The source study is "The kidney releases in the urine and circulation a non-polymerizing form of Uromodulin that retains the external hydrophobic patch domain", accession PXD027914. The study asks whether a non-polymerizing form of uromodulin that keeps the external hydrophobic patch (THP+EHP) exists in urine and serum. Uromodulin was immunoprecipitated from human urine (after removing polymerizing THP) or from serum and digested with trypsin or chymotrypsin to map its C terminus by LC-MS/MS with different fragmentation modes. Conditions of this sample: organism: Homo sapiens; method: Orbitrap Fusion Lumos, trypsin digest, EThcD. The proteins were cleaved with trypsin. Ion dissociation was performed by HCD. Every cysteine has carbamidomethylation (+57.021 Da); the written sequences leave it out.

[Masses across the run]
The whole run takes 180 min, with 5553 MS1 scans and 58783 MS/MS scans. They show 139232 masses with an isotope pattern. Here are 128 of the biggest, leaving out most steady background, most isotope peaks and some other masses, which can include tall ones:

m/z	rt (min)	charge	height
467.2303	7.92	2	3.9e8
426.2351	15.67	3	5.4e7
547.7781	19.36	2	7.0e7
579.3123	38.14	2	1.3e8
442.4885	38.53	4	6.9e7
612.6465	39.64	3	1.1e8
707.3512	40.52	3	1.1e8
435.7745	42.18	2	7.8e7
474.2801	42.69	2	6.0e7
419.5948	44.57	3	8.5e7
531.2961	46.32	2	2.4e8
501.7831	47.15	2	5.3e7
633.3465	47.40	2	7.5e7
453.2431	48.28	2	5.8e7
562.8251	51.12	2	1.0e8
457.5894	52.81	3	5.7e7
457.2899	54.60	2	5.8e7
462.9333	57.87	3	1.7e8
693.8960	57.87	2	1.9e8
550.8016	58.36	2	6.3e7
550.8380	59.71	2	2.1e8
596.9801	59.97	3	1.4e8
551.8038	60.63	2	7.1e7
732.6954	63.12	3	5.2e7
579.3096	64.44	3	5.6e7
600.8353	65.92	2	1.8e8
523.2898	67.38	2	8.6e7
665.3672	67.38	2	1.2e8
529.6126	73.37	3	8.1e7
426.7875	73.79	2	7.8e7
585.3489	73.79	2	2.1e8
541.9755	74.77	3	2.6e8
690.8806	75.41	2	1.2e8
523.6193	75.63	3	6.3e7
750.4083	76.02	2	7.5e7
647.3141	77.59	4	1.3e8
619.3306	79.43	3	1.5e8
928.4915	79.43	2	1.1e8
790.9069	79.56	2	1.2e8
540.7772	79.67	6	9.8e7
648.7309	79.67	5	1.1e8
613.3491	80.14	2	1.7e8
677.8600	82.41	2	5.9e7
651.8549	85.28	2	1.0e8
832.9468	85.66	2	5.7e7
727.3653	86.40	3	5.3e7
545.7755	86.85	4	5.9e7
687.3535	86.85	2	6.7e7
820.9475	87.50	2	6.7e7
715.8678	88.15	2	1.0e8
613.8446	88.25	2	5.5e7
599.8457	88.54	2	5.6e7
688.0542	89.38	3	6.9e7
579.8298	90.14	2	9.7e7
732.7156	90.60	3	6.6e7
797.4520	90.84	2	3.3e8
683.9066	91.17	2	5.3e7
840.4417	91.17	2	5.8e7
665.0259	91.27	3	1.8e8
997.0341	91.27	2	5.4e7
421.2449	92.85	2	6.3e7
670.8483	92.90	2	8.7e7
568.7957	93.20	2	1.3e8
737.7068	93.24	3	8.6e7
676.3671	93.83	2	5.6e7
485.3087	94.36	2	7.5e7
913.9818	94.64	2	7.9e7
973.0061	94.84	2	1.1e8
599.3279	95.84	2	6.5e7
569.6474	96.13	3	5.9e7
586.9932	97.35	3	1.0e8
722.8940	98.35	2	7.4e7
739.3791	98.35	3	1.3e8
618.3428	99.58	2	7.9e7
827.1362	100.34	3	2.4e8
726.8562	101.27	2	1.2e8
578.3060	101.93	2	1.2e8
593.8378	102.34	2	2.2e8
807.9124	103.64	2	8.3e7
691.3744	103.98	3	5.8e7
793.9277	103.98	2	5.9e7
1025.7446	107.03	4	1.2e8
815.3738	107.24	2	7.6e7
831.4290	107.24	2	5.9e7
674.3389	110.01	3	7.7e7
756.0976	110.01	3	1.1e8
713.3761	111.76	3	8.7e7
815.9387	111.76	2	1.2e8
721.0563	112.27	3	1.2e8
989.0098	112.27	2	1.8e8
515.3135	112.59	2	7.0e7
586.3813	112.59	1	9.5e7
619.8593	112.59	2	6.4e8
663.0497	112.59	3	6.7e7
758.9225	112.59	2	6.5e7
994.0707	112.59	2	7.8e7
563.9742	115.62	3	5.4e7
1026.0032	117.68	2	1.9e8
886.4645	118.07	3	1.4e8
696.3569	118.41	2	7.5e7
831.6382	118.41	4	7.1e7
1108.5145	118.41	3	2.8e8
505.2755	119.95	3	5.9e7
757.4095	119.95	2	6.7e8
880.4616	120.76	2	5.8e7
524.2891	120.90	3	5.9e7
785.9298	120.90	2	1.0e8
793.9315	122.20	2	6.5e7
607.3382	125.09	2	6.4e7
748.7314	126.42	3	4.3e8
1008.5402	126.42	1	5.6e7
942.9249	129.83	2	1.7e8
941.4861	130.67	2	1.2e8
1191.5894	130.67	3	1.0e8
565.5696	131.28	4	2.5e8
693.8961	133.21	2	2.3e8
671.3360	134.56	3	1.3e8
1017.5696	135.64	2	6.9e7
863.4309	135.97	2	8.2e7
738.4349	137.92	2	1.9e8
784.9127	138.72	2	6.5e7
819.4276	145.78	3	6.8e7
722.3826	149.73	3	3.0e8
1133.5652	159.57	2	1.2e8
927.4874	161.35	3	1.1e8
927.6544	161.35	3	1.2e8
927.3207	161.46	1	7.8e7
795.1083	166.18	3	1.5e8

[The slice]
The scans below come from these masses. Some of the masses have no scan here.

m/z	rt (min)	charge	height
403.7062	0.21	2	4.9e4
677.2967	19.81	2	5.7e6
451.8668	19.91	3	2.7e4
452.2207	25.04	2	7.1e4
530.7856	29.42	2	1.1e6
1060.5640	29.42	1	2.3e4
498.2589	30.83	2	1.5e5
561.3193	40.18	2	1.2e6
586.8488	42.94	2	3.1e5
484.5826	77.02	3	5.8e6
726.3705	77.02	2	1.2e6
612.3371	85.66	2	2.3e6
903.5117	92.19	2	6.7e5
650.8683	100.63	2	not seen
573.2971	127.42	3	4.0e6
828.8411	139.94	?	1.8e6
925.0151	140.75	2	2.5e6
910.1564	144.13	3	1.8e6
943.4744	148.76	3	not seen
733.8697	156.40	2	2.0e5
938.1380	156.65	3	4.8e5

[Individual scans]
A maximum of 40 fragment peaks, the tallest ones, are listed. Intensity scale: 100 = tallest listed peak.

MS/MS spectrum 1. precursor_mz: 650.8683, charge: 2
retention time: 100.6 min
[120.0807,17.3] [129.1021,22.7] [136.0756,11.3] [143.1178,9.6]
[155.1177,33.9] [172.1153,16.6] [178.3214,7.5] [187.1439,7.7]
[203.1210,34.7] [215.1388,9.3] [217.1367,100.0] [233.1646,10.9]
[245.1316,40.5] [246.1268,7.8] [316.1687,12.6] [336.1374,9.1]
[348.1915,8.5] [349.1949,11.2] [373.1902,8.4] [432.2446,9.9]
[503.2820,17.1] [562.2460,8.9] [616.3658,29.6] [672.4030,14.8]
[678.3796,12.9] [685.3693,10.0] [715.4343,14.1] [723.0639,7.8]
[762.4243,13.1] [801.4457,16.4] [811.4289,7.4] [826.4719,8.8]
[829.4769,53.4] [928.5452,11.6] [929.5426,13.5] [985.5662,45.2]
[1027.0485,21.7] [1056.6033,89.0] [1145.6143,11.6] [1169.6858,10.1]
Interpreted peaks: 432.2446 (y4) | 503.2820 (y5) | 616.3658 (y6) | 715.4343 (y7) | 829.4769 (y8) | 928.5452 (y9) | 985.5662 (y10) | 1056.6033 (y11) | 1169.6858 (y12) | 245.1316 (b2) | 316.1687 (b3) | 373.1902 (b4) | 685.3693 (b7) | 129.1021 (y1-H2O) | 217.1367 (a2)
ID: MLAGVNVLADAVK
Est. probability: 99%
Competing matches: none close
Looks chimeric with: VMGFIGGTADKPAPITDKEAEAILR, 4+, precursor 650.85. Ions: 672.4030 (y6) | 801.4457 (y7) | 929.5426 (y8) | 1145.6143 (y10)

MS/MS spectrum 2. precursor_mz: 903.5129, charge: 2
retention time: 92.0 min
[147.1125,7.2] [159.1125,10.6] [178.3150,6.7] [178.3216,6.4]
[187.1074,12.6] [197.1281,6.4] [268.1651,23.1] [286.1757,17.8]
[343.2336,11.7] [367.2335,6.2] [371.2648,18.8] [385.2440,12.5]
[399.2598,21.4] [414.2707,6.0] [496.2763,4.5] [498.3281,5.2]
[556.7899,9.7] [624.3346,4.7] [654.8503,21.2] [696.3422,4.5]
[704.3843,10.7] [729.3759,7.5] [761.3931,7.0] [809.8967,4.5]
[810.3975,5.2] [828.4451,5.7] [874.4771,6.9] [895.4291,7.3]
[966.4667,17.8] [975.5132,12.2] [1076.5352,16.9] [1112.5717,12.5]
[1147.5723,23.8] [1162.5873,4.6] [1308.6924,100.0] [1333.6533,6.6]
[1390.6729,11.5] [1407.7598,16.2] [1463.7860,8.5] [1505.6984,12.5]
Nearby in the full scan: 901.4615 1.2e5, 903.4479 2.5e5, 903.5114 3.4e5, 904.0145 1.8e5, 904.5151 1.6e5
Interpreted peaks: 147.1125 (y1) | 343.2336 (y3) | 414.2707 (y4) | 729.3759 (y7) | 828.4451 (y8) | 975.5132 (y9) | 1112.5717 (y10) | 556.7899 (y10(2+)) | 1308.6924 (y12) | 654.8503 (y12(2+)) | 1407.7598 (y13) | 704.3843 (y13(2+)) | 286.1757 (b3) | 399.2598 (b4) | 498.3281 (b5) | 1463.7860 (b14) | 197.1281 (b2-H2O) | 268.1651 (b3-H2O) | 371.2648 (a4) | 385.2440 (internal-TAIV)
ID: LTAIVPVHFVGEEAPVK
Est. probability: 99%
Competing matches: none close
Looks chimeric with: SVIDGWASDLHQSYVK, 2+, precursor 902.95. Ions: 187.1074 (b2) | 496.2763 (y4) | 624.3346 (y5) | 761.3931 (y6) | 874.4771 (y7) | 1076.5352 (y9) | 1147.5723 (y10) | 1333.6533 (y11) | 1390.6729 (y12) | 1505.6984 (y13)

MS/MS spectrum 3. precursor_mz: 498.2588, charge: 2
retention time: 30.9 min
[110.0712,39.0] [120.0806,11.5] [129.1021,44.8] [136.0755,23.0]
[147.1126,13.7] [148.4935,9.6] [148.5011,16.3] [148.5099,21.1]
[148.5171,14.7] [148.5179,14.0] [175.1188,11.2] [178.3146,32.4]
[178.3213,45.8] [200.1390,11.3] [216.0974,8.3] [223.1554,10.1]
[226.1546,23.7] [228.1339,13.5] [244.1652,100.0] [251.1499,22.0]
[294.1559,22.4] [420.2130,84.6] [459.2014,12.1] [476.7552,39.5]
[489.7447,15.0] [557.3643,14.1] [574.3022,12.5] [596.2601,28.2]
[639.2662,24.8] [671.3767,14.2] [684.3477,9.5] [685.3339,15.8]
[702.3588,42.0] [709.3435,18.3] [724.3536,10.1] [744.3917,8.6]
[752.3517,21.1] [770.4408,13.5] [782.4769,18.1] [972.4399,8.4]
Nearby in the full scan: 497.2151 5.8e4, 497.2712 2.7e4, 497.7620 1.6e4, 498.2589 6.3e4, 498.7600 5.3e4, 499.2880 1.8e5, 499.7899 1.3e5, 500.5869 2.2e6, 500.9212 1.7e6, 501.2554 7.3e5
Interpreted peaks: 147.1126 (y1) | 244.1652 (y2) | 574.3022 (y5) | 702.3588 (y6) | 420.2130 (y7(2+)) | 294.1559 (b2) | 639.2662 (b5) | 752.3517 (b6) | 226.1546 (y2-H2O) | 685.3339 (y6-NH3) | 129.1021 (a1) | 724.3536 (a6) | 489.7447 (precursor-NH3(2+)) | 459.2014 (internal-QCGL) | 110.0712 (Imm-H)
ID: (+43.01)-LHQCGLPK
Est. probability: 80%
Competing matches: none close

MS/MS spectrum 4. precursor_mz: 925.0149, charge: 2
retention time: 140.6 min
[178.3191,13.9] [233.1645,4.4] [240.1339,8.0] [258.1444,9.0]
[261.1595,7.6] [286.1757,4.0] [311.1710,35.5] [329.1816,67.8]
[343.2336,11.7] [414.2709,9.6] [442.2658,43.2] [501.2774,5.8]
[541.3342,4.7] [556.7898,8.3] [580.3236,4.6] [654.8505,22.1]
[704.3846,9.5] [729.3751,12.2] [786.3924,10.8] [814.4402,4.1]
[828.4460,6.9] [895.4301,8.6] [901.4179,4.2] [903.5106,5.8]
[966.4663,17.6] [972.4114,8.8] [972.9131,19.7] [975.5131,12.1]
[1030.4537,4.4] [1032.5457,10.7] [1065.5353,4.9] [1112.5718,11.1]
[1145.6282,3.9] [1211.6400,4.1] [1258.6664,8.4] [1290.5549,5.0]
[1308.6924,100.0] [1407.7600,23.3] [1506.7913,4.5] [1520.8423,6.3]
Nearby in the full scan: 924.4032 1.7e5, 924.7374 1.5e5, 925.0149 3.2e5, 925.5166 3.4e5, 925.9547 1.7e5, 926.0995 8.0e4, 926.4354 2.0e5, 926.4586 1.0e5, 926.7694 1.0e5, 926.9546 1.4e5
Relative to scan 2, this peptide measures about 43.00 Da heavier. The peaks in common include scan 2's y8, y9, y10, y10(2+), y12, y12(2+), y13 and y13(2+). Moved by the same mass: that scan's b3 to 329.1816, b4 to 442.2658, b5 to 541.3342, b14 to 1506.7913.
Interpreted peaks: 343.2336 (y3) | 414.2709 (y4) | 729.3751 (y7) | 828.4460 (y8) | 975.5131 (y9) | 1112.5718 (y10) | 556.7898 (y10(2+)) | 1211.6400 (y11) | 1308.6924 (y12) | 654.8505 (y12(2+)) | 1407.7600 (y13) | 704.3846 (y13(2+)) | 1520.8423 (y14) | 258.1444 (b2) | 329.1816 (b3) | 442.2658 (b4) | 541.3342 (b5) | 1506.7913 (b14) | 240.1339 (b2-H2O) | 311.1710 (b3-H2O) | 286.1757 (internal-TAI) | 580.3236 (internal-PVHFV)
ID: (+43.01)-LTAIVPVHFVGEEAPVK
Est. probability: 85%
Competing matches: none close

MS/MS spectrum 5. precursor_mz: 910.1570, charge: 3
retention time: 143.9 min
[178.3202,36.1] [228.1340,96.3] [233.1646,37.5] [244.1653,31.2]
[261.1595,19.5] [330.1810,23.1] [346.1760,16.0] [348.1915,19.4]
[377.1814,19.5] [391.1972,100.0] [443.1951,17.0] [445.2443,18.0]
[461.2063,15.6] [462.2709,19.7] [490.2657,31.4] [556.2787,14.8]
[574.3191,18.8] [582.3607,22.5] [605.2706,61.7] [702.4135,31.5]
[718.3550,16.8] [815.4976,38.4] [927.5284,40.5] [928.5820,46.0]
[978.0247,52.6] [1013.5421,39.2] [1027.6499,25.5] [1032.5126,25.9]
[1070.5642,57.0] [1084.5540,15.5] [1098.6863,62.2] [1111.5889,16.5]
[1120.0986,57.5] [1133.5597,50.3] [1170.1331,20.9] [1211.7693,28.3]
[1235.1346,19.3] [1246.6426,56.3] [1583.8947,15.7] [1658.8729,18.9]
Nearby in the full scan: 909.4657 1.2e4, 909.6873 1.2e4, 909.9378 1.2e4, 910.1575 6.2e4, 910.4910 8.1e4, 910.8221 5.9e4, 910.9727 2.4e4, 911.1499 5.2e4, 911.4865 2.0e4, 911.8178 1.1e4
Interpreted peaks: 574.3191 (y5) | 702.4135 (y6) | 815.4976 (y7) | 928.5820 (y8) | 1027.6499 (y9) | 1098.6863 (y10) | 1211.7693 (y11) | 1583.8947 (y14) | 978.0247 (y18(2+)) | 1013.5421 (y19(2+)) | 1070.5642 (y20(2+)) | 1120.0986 (y21(2+)) | 228.1340 (b2) | 391.1972 (b3) | 490.2657 (b4) | 1111.5889 (y21-NH3(2+)) | 462.2709 (a4) | 377.1814 (internal-NYV)
ID: LNYVVNAGNEADEQIAVIIKDQLAK
Est. probability: 99%
Competing matches: none close
Looks chimeric with: LFSITGLDSHPELQYTPFTPQIPK, 3+, precursor 910.48. Ions: 244.1653 (y2) | 261.1595 (b2) | 348.1915 (b3) | 582.3607 (y5) | 927.5284 (y8) | 1658.8729 (y14)

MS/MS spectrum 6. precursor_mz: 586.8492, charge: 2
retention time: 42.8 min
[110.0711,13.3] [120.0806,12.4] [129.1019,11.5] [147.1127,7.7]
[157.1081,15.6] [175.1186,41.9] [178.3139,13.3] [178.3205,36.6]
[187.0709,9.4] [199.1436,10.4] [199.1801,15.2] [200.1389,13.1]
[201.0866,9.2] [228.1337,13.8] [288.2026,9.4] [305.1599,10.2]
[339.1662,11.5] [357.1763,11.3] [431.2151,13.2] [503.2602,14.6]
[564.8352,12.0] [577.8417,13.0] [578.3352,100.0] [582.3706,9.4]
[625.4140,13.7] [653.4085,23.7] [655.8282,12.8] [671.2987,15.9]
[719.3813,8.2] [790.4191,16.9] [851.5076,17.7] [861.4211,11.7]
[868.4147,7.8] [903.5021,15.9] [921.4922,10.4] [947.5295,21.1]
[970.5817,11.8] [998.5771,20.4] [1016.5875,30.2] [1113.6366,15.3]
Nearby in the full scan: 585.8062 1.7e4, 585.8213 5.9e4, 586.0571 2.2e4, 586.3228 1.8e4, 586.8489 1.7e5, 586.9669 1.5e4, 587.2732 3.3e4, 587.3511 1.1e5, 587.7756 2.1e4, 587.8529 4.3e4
Interpreted peaks: 175.1186 (y1) | 719.3813 (y6) | 790.4191 (y7) | 903.5021 (y8) | 1016.5875 (y9) | 582.3706 (b5) | 653.4085 (b6) | 851.5076 (b8) | 998.5771 (b9) | 157.1081 (y1-H2O) | 305.1599 (y2-NH3) | 503.2602 (y4-NH3) | 625.4140 (a6) | 970.5817 (a9) | 577.8417 (precursor-H2O(2+)) | 578.3352 (precursor-NH3(2+)) | 120.0806 (Imm-F)
ID: RLIAQAPTFR
Est. probability: 99%
Competing matches: none close

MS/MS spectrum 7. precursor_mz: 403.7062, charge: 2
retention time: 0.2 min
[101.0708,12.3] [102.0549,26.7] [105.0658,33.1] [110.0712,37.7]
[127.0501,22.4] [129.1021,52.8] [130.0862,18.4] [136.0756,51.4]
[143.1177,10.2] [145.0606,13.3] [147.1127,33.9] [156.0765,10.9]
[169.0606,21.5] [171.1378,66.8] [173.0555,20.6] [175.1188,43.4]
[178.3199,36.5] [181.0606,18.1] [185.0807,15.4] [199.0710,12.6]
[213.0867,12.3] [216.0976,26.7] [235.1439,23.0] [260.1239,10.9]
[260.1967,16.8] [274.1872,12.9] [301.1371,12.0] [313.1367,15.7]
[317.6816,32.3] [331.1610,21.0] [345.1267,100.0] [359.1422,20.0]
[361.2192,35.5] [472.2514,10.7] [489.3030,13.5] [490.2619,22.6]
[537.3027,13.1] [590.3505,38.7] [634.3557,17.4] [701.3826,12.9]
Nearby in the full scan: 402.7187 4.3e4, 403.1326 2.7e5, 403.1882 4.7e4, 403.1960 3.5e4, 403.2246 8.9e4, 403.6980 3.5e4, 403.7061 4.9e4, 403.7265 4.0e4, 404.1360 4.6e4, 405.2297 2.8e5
Interpreted peaks: -
ID: not identified

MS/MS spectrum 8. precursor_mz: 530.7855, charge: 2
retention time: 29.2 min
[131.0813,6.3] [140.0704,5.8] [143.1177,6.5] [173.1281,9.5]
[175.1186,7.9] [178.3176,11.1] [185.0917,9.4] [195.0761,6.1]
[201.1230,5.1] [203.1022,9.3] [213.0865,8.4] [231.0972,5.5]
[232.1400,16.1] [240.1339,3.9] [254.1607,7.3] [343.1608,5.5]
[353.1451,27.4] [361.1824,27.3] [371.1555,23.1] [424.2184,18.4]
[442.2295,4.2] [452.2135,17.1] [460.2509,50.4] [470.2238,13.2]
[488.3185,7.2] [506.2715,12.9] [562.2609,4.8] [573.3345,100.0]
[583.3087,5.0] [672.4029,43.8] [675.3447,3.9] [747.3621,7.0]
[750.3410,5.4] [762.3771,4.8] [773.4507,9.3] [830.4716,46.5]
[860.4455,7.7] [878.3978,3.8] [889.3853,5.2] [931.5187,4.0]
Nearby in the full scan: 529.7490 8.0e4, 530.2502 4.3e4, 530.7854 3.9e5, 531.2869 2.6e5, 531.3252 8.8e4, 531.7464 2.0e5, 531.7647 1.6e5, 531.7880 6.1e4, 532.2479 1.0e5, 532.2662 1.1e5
Interpreted peaks: 175.1186 (y1) | 232.1400 (y2) | 361.1824 (y3) | 460.2509 (y4) | 573.3345 (y5) | 672.4029 (y6) | 773.4507 (y7) | 830.4716 (y8) | 931.5187 (y9) | 231.0972 (b2) | 213.0865 (b2-H2O) | 371.1555 (b4-H2O) | 470.2238 (b5-H2O) | 583.3087 (b6-H2O) | 203.1022 (a2) | 173.1281 (internal-TV-CO) | 201.1230 (internal-TV)
ID: ETGTVLVEGR
Est. probability: 99%
Competing matches: none close
Looks chimeric with: LAQEDPSFR, 2+, precursor 531.76. Ions: 442.2295 (b4) | 506.2715 (y4) | 750.3410 (y6) | 878.3978 (y7)

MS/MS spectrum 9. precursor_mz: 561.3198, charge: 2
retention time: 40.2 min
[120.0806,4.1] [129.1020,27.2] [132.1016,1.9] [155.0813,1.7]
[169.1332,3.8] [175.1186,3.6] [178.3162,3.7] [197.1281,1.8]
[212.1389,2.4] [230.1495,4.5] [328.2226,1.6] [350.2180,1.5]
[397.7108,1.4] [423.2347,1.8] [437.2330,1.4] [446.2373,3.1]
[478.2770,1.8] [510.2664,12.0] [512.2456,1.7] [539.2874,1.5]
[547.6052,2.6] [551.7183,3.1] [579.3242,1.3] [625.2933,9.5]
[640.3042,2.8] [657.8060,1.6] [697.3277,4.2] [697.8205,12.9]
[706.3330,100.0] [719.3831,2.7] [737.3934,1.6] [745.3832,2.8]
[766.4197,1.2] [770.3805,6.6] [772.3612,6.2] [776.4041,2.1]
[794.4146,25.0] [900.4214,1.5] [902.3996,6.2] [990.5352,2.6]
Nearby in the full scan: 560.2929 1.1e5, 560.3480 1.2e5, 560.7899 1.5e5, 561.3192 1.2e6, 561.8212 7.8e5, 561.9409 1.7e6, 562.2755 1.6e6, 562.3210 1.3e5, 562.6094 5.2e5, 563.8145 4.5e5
Interpreted peaks: 132.1016 (y1) | 328.2226 (y3) | 350.2180 (b3) | 478.2770 (b4) | 579.3242 (b5) | 737.3934 (b7) | 794.4146 (b8) | 397.7108 (b8(2+)) | 446.2373 (b9(2+)) | 990.5352 (b10) | 719.3831 (b7-H2O) | 776.4041 (b8-H2O) | 437.2330 (b9-H2O(2+)) | 766.4197 (a8)
ID: LVHQTSAGPVL
Est. probability: 99%
Competing matches: none close

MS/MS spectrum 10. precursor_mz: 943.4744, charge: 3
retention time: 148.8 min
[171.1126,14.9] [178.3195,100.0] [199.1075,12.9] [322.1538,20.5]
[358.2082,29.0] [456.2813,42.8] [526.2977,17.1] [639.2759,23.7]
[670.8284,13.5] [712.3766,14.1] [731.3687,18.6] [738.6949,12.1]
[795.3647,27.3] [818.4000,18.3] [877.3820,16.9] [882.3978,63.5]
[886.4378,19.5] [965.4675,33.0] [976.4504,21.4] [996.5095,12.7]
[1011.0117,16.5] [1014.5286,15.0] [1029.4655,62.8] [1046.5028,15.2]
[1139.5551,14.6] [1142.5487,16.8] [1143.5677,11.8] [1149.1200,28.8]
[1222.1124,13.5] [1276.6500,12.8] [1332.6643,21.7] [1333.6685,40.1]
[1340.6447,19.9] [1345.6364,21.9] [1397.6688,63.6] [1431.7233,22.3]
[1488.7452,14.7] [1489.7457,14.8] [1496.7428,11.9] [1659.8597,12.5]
Interpreted peaks: 322.1538 (y2) | 639.2759 (y5) | 795.3647 (y7) | 882.3978 (y8) | 1029.4655 (y9) | 1142.5487 (y10) | 1340.6447 (y12) | 670.8284 (y12(2+)) | 1397.6688 (y13) | 1496.7428 (y14) | 456.2813 (b4) | 1014.5286 (b9) | 1332.6643 (b12) | 1431.7233 (b13) | 1488.7452 (b14) | 731.3687 (y7-CH4SO) | 818.4000 (y8-CH4SO) | 965.4675 (y9-CH4SO) | 1276.6500 (y12-CH4SO) | 1333.6685 (y13-CH4SO) | 996.5095 (b9-H2O) | 171.1126 (internal-PT-CO) | 199.1075 (internal-PT) | 1489.7457 (b14 isotope)
ID: DIKVPGFEQGNFVGPTLFSGVTTDM(+15.99)R
Est. probability: 90%
Competing matches: none close

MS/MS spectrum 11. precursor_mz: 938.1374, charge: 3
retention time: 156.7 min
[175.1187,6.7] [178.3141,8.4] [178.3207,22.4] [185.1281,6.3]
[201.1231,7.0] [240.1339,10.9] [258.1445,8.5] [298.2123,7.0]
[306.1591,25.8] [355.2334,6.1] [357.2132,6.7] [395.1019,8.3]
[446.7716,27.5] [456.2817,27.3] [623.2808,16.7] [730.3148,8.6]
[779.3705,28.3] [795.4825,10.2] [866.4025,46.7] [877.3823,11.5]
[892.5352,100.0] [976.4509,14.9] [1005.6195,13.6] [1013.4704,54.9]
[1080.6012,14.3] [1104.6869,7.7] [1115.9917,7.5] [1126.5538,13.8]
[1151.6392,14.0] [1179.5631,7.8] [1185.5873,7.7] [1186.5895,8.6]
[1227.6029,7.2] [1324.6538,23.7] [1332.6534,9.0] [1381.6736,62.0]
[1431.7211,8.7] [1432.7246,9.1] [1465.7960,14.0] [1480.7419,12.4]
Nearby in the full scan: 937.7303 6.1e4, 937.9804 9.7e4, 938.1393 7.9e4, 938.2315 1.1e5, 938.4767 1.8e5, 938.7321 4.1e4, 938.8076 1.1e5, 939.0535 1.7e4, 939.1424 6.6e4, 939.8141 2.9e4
Relative to scan 10, this peptide measures about 16.01 Da lighter. Shared peaks include that scan's b4, b12 and b13. Shifted by that mass: scan 10's y7 to 779.3705, y8 to 866.4025, y9 to 1013.4704, y10 to 1126.5538, y12 to 1324.6538.
Interpreted peaks: 175.1187 (y1) | 306.1591 (y2) | 623.2808 (y5) | 779.3705 (y7) | 866.4025 (y8) | 1013.4704 (y9) | 1126.5538 (y10) | 1227.6029 (y11) | 1324.6538 (y12) | 1381.6736 (y13) | 1480.7419 (y14) | 357.2132 (b3) | 456.2817 (b4) | 1185.5873 (b11) | 1332.6534 (b12) | 1431.7211 (b13) | 201.1231 (a2) | 240.1339 (internal-GVT-H2O) | 258.1445 (internal-GVT) | 1186.5895 (b11 isotope) | 1432.7246 (b13 isotope)
ID: DIKVPGFEQGNFVGPTLFSGVTTDMR
Est. probability: 99%
Competing matches: none close

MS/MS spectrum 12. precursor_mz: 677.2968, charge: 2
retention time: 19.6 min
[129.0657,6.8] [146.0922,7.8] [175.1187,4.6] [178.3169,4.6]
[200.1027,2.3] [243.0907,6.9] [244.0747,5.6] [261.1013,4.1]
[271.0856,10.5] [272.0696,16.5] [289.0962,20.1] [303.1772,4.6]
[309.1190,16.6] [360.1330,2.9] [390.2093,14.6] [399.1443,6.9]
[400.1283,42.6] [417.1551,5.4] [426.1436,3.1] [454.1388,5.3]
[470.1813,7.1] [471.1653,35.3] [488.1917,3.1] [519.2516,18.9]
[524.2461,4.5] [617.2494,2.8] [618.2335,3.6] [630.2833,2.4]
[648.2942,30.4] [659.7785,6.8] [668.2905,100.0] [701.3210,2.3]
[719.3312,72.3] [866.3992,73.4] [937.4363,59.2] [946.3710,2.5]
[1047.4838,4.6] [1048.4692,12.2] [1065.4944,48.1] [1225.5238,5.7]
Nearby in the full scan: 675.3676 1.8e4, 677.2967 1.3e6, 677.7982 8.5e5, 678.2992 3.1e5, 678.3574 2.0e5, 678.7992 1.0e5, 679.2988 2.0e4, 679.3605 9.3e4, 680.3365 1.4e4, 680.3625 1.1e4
Interpreted peaks: 175.1187 (y1) | 303.1772 (y3) | 390.2093 (y4) | 519.2516 (y5) | 648.2942 (y6) | 719.3312 (y7) | 866.3992 (y8) | 937.4363 (y9) | 1065.4944 (y10) | 1225.5238 (y11) | 289.0962 (b2) | 417.1551 (b3) | 488.1917 (b4) | 630.2833 (y6-H2O) | 701.3210 (y7-H2O) | 1047.4838 (y10-H2O) | 1048.4692 (y10-NH3) | 524.2461 (y10-H2O(2+)) | 271.0856 (b2-H2O) | 272.0696 (b2-NH3) | 399.1443 (b3-H2O) | 400.1283 (b3-NH3) | 470.1813 (b4-H2O) | 471.1653 (b4-NH3) | 617.2494 (b5-H2O) | 618.2335 (b5-NH3) | 946.3710 (b8-H2O) | 261.1013 (a2) | 668.2905 (precursor-H2O(2+)) | 129.0657 (internal-GA) | 200.1027 (internal-QA) | 360.1330 (internal-CQA)
ID: QCQAFAEESGAR
Est. probability: 99%
Competing matches: none close

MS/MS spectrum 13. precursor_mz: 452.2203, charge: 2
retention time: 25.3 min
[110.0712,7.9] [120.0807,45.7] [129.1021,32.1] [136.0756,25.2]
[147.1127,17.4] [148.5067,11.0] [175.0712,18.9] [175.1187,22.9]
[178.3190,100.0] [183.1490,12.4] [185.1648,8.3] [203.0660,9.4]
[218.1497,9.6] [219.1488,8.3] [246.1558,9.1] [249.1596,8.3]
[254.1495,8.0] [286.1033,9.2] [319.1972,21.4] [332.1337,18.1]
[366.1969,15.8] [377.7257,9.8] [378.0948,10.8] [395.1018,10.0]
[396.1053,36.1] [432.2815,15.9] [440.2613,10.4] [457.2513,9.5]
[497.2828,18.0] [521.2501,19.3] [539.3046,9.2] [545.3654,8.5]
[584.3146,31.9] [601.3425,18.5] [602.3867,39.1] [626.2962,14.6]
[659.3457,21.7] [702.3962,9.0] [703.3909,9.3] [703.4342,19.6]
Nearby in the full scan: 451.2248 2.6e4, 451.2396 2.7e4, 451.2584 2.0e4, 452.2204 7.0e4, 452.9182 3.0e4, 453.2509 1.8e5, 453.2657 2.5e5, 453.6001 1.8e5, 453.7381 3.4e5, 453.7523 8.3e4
Interpreted peaks: 175.1187 (y1) | 440.2613 (y4) | 497.2828 (y5) | 584.3146 (y6) | 366.1969 (y7(2+)) | 120.0807 (Imm-F)
ID: DGFSGPAPR
Est. probability: 90%
Competing matches: none close

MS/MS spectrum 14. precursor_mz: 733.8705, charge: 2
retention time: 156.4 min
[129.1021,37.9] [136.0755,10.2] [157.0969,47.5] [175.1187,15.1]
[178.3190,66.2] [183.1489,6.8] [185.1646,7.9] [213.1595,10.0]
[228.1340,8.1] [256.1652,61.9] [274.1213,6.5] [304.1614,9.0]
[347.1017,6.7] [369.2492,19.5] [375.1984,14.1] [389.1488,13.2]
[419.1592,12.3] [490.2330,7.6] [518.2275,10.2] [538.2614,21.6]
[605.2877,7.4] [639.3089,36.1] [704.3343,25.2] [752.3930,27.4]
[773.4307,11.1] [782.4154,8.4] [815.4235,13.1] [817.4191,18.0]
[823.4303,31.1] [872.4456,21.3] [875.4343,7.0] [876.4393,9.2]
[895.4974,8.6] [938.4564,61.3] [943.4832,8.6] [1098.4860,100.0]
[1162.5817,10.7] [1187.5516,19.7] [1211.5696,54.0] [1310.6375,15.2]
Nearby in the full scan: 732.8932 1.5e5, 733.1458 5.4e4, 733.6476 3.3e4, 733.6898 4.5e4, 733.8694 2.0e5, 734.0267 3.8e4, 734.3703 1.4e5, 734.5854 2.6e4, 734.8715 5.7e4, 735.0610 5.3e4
Interpreted peaks: -
ID: no reliable match

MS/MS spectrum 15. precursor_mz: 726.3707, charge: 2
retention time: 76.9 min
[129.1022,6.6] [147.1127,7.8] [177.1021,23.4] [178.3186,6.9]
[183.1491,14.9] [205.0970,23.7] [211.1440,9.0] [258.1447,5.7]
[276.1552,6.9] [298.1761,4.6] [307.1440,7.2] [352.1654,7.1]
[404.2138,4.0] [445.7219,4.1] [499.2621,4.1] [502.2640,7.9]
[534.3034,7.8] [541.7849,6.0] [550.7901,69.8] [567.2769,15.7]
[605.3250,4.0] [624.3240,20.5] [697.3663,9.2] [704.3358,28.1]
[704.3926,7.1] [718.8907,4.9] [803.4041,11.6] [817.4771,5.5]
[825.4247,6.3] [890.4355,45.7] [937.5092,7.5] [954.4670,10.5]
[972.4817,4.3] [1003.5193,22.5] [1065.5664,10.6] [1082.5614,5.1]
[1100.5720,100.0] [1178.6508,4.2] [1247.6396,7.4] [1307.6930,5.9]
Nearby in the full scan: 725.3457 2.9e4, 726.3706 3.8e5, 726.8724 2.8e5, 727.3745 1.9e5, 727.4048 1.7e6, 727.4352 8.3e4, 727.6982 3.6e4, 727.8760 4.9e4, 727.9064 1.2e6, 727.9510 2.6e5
Interpreted peaks: 147.1127 (y1) | 276.1552 (y2) | 404.2138 (y3) | 567.2769 (y4) | 704.3358 (y5) | 803.4041 (y6) | 890.4355 (y7) | 445.7219 (y7(2+)) | 1003.5193 (y8) | 502.2640 (y8(2+)) | 1100.5720 (y9) | 550.7901 (y9(2+)) | 1247.6396 (y10) | 624.3240 (y10(2+)) | 205.0970 (b2) | 352.1654 (b3) | 129.1022 (y1-H2O) | 258.1447 (y2-H2O) | 1082.5614 (y9-H2O) | 541.7849 (y9-H2O(2+)) | 177.1021 (a2) | 183.1491 (internal-PL-CO) | 211.1440 (internal-PL) | 298.1761 (internal-PLS) | 534.3034 (internal-PLSVH) | 697.3663 (internal-PLSVHY)
ID: GFFPLSVHYQEK
Est. probability: 99%
Competing matches: none close

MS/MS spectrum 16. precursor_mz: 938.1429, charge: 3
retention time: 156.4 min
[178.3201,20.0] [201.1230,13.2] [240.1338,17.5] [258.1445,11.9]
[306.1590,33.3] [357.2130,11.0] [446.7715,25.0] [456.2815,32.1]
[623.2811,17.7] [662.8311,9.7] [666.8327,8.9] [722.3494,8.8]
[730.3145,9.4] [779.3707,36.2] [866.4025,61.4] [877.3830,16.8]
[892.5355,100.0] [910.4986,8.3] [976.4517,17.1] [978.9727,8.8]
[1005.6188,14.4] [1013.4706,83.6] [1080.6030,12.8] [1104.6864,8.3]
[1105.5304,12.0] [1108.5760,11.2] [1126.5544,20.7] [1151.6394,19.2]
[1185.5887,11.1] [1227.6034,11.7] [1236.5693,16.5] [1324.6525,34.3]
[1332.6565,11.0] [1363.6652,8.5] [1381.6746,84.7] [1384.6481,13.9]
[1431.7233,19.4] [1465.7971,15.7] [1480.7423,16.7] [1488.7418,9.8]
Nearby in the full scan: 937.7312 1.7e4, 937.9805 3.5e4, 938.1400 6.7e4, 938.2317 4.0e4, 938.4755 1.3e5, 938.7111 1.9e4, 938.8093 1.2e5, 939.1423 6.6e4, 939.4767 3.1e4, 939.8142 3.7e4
Same precursor as scan 11 and at about the same time. Shared peaks include that scan's y7, y8, y9, y10, y11, y12, y13 and y14.
Interpreted peaks: 306.1590 (y2) | 623.2811 (y5) | 722.3494 (y6) | 779.3707 (y7) | 866.4025 (y8) | 1013.4706 (y9) | 1126.5544 (y10) | 1227.6034 (y11) | 1324.6525 (y12) | 662.8311 (y12(2+)) | 1381.6746 (y13) | 1480.7423 (y14) | 357.2130 (b3) | 456.2815 (b4) | 1185.5887 (b11) | 1332.6565 (b12) | 666.8327 (b12(2+)) | 1431.7233 (b13) | 1488.7418 (b14) | 1363.6652 (y13-H2O) | 201.1230 (a2) | 240.1338 (internal-GVT-H2O) | 258.1445 (internal-GVT)
ID: DIKVPGFEQGNFVGPTLFSGVTTDMR
Est. probability: 99%
Competing matches: none close

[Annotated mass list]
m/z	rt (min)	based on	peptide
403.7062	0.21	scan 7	no label
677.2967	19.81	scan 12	QCQAFAEESGAR
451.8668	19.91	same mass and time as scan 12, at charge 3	QCQAFAEESGAR
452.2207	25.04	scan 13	DGFSGPAPR
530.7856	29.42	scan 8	ETGTVLVEGR
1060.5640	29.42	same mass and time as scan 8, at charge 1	ETGTVLVEGR
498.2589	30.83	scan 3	(+43.01)-LHQCGLPK (uncertain)
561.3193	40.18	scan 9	LVHQTSAGPVL
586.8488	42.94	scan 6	RLIAQAPTFR
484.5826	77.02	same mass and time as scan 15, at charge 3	GFFPLSVHYQEK
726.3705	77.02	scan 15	GFFPLSVHYQEK
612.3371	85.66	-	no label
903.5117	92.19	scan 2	LTAIVPVHFVGEEAPVK
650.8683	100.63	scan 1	MLAGVNVLADAVK
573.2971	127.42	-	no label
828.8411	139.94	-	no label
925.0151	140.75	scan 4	(+43.01)-LTAIVPVHFVGEEAPVK
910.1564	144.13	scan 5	LNYVVNAGNEADEQIAVIIKDQLAK
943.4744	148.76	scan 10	DIKVPGFEQGNFVGPTLFSGVTTDM(+15.99)R
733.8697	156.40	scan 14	no label
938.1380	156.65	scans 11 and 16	DIKVPGFEQGNFVGPTLFSGVTTDMR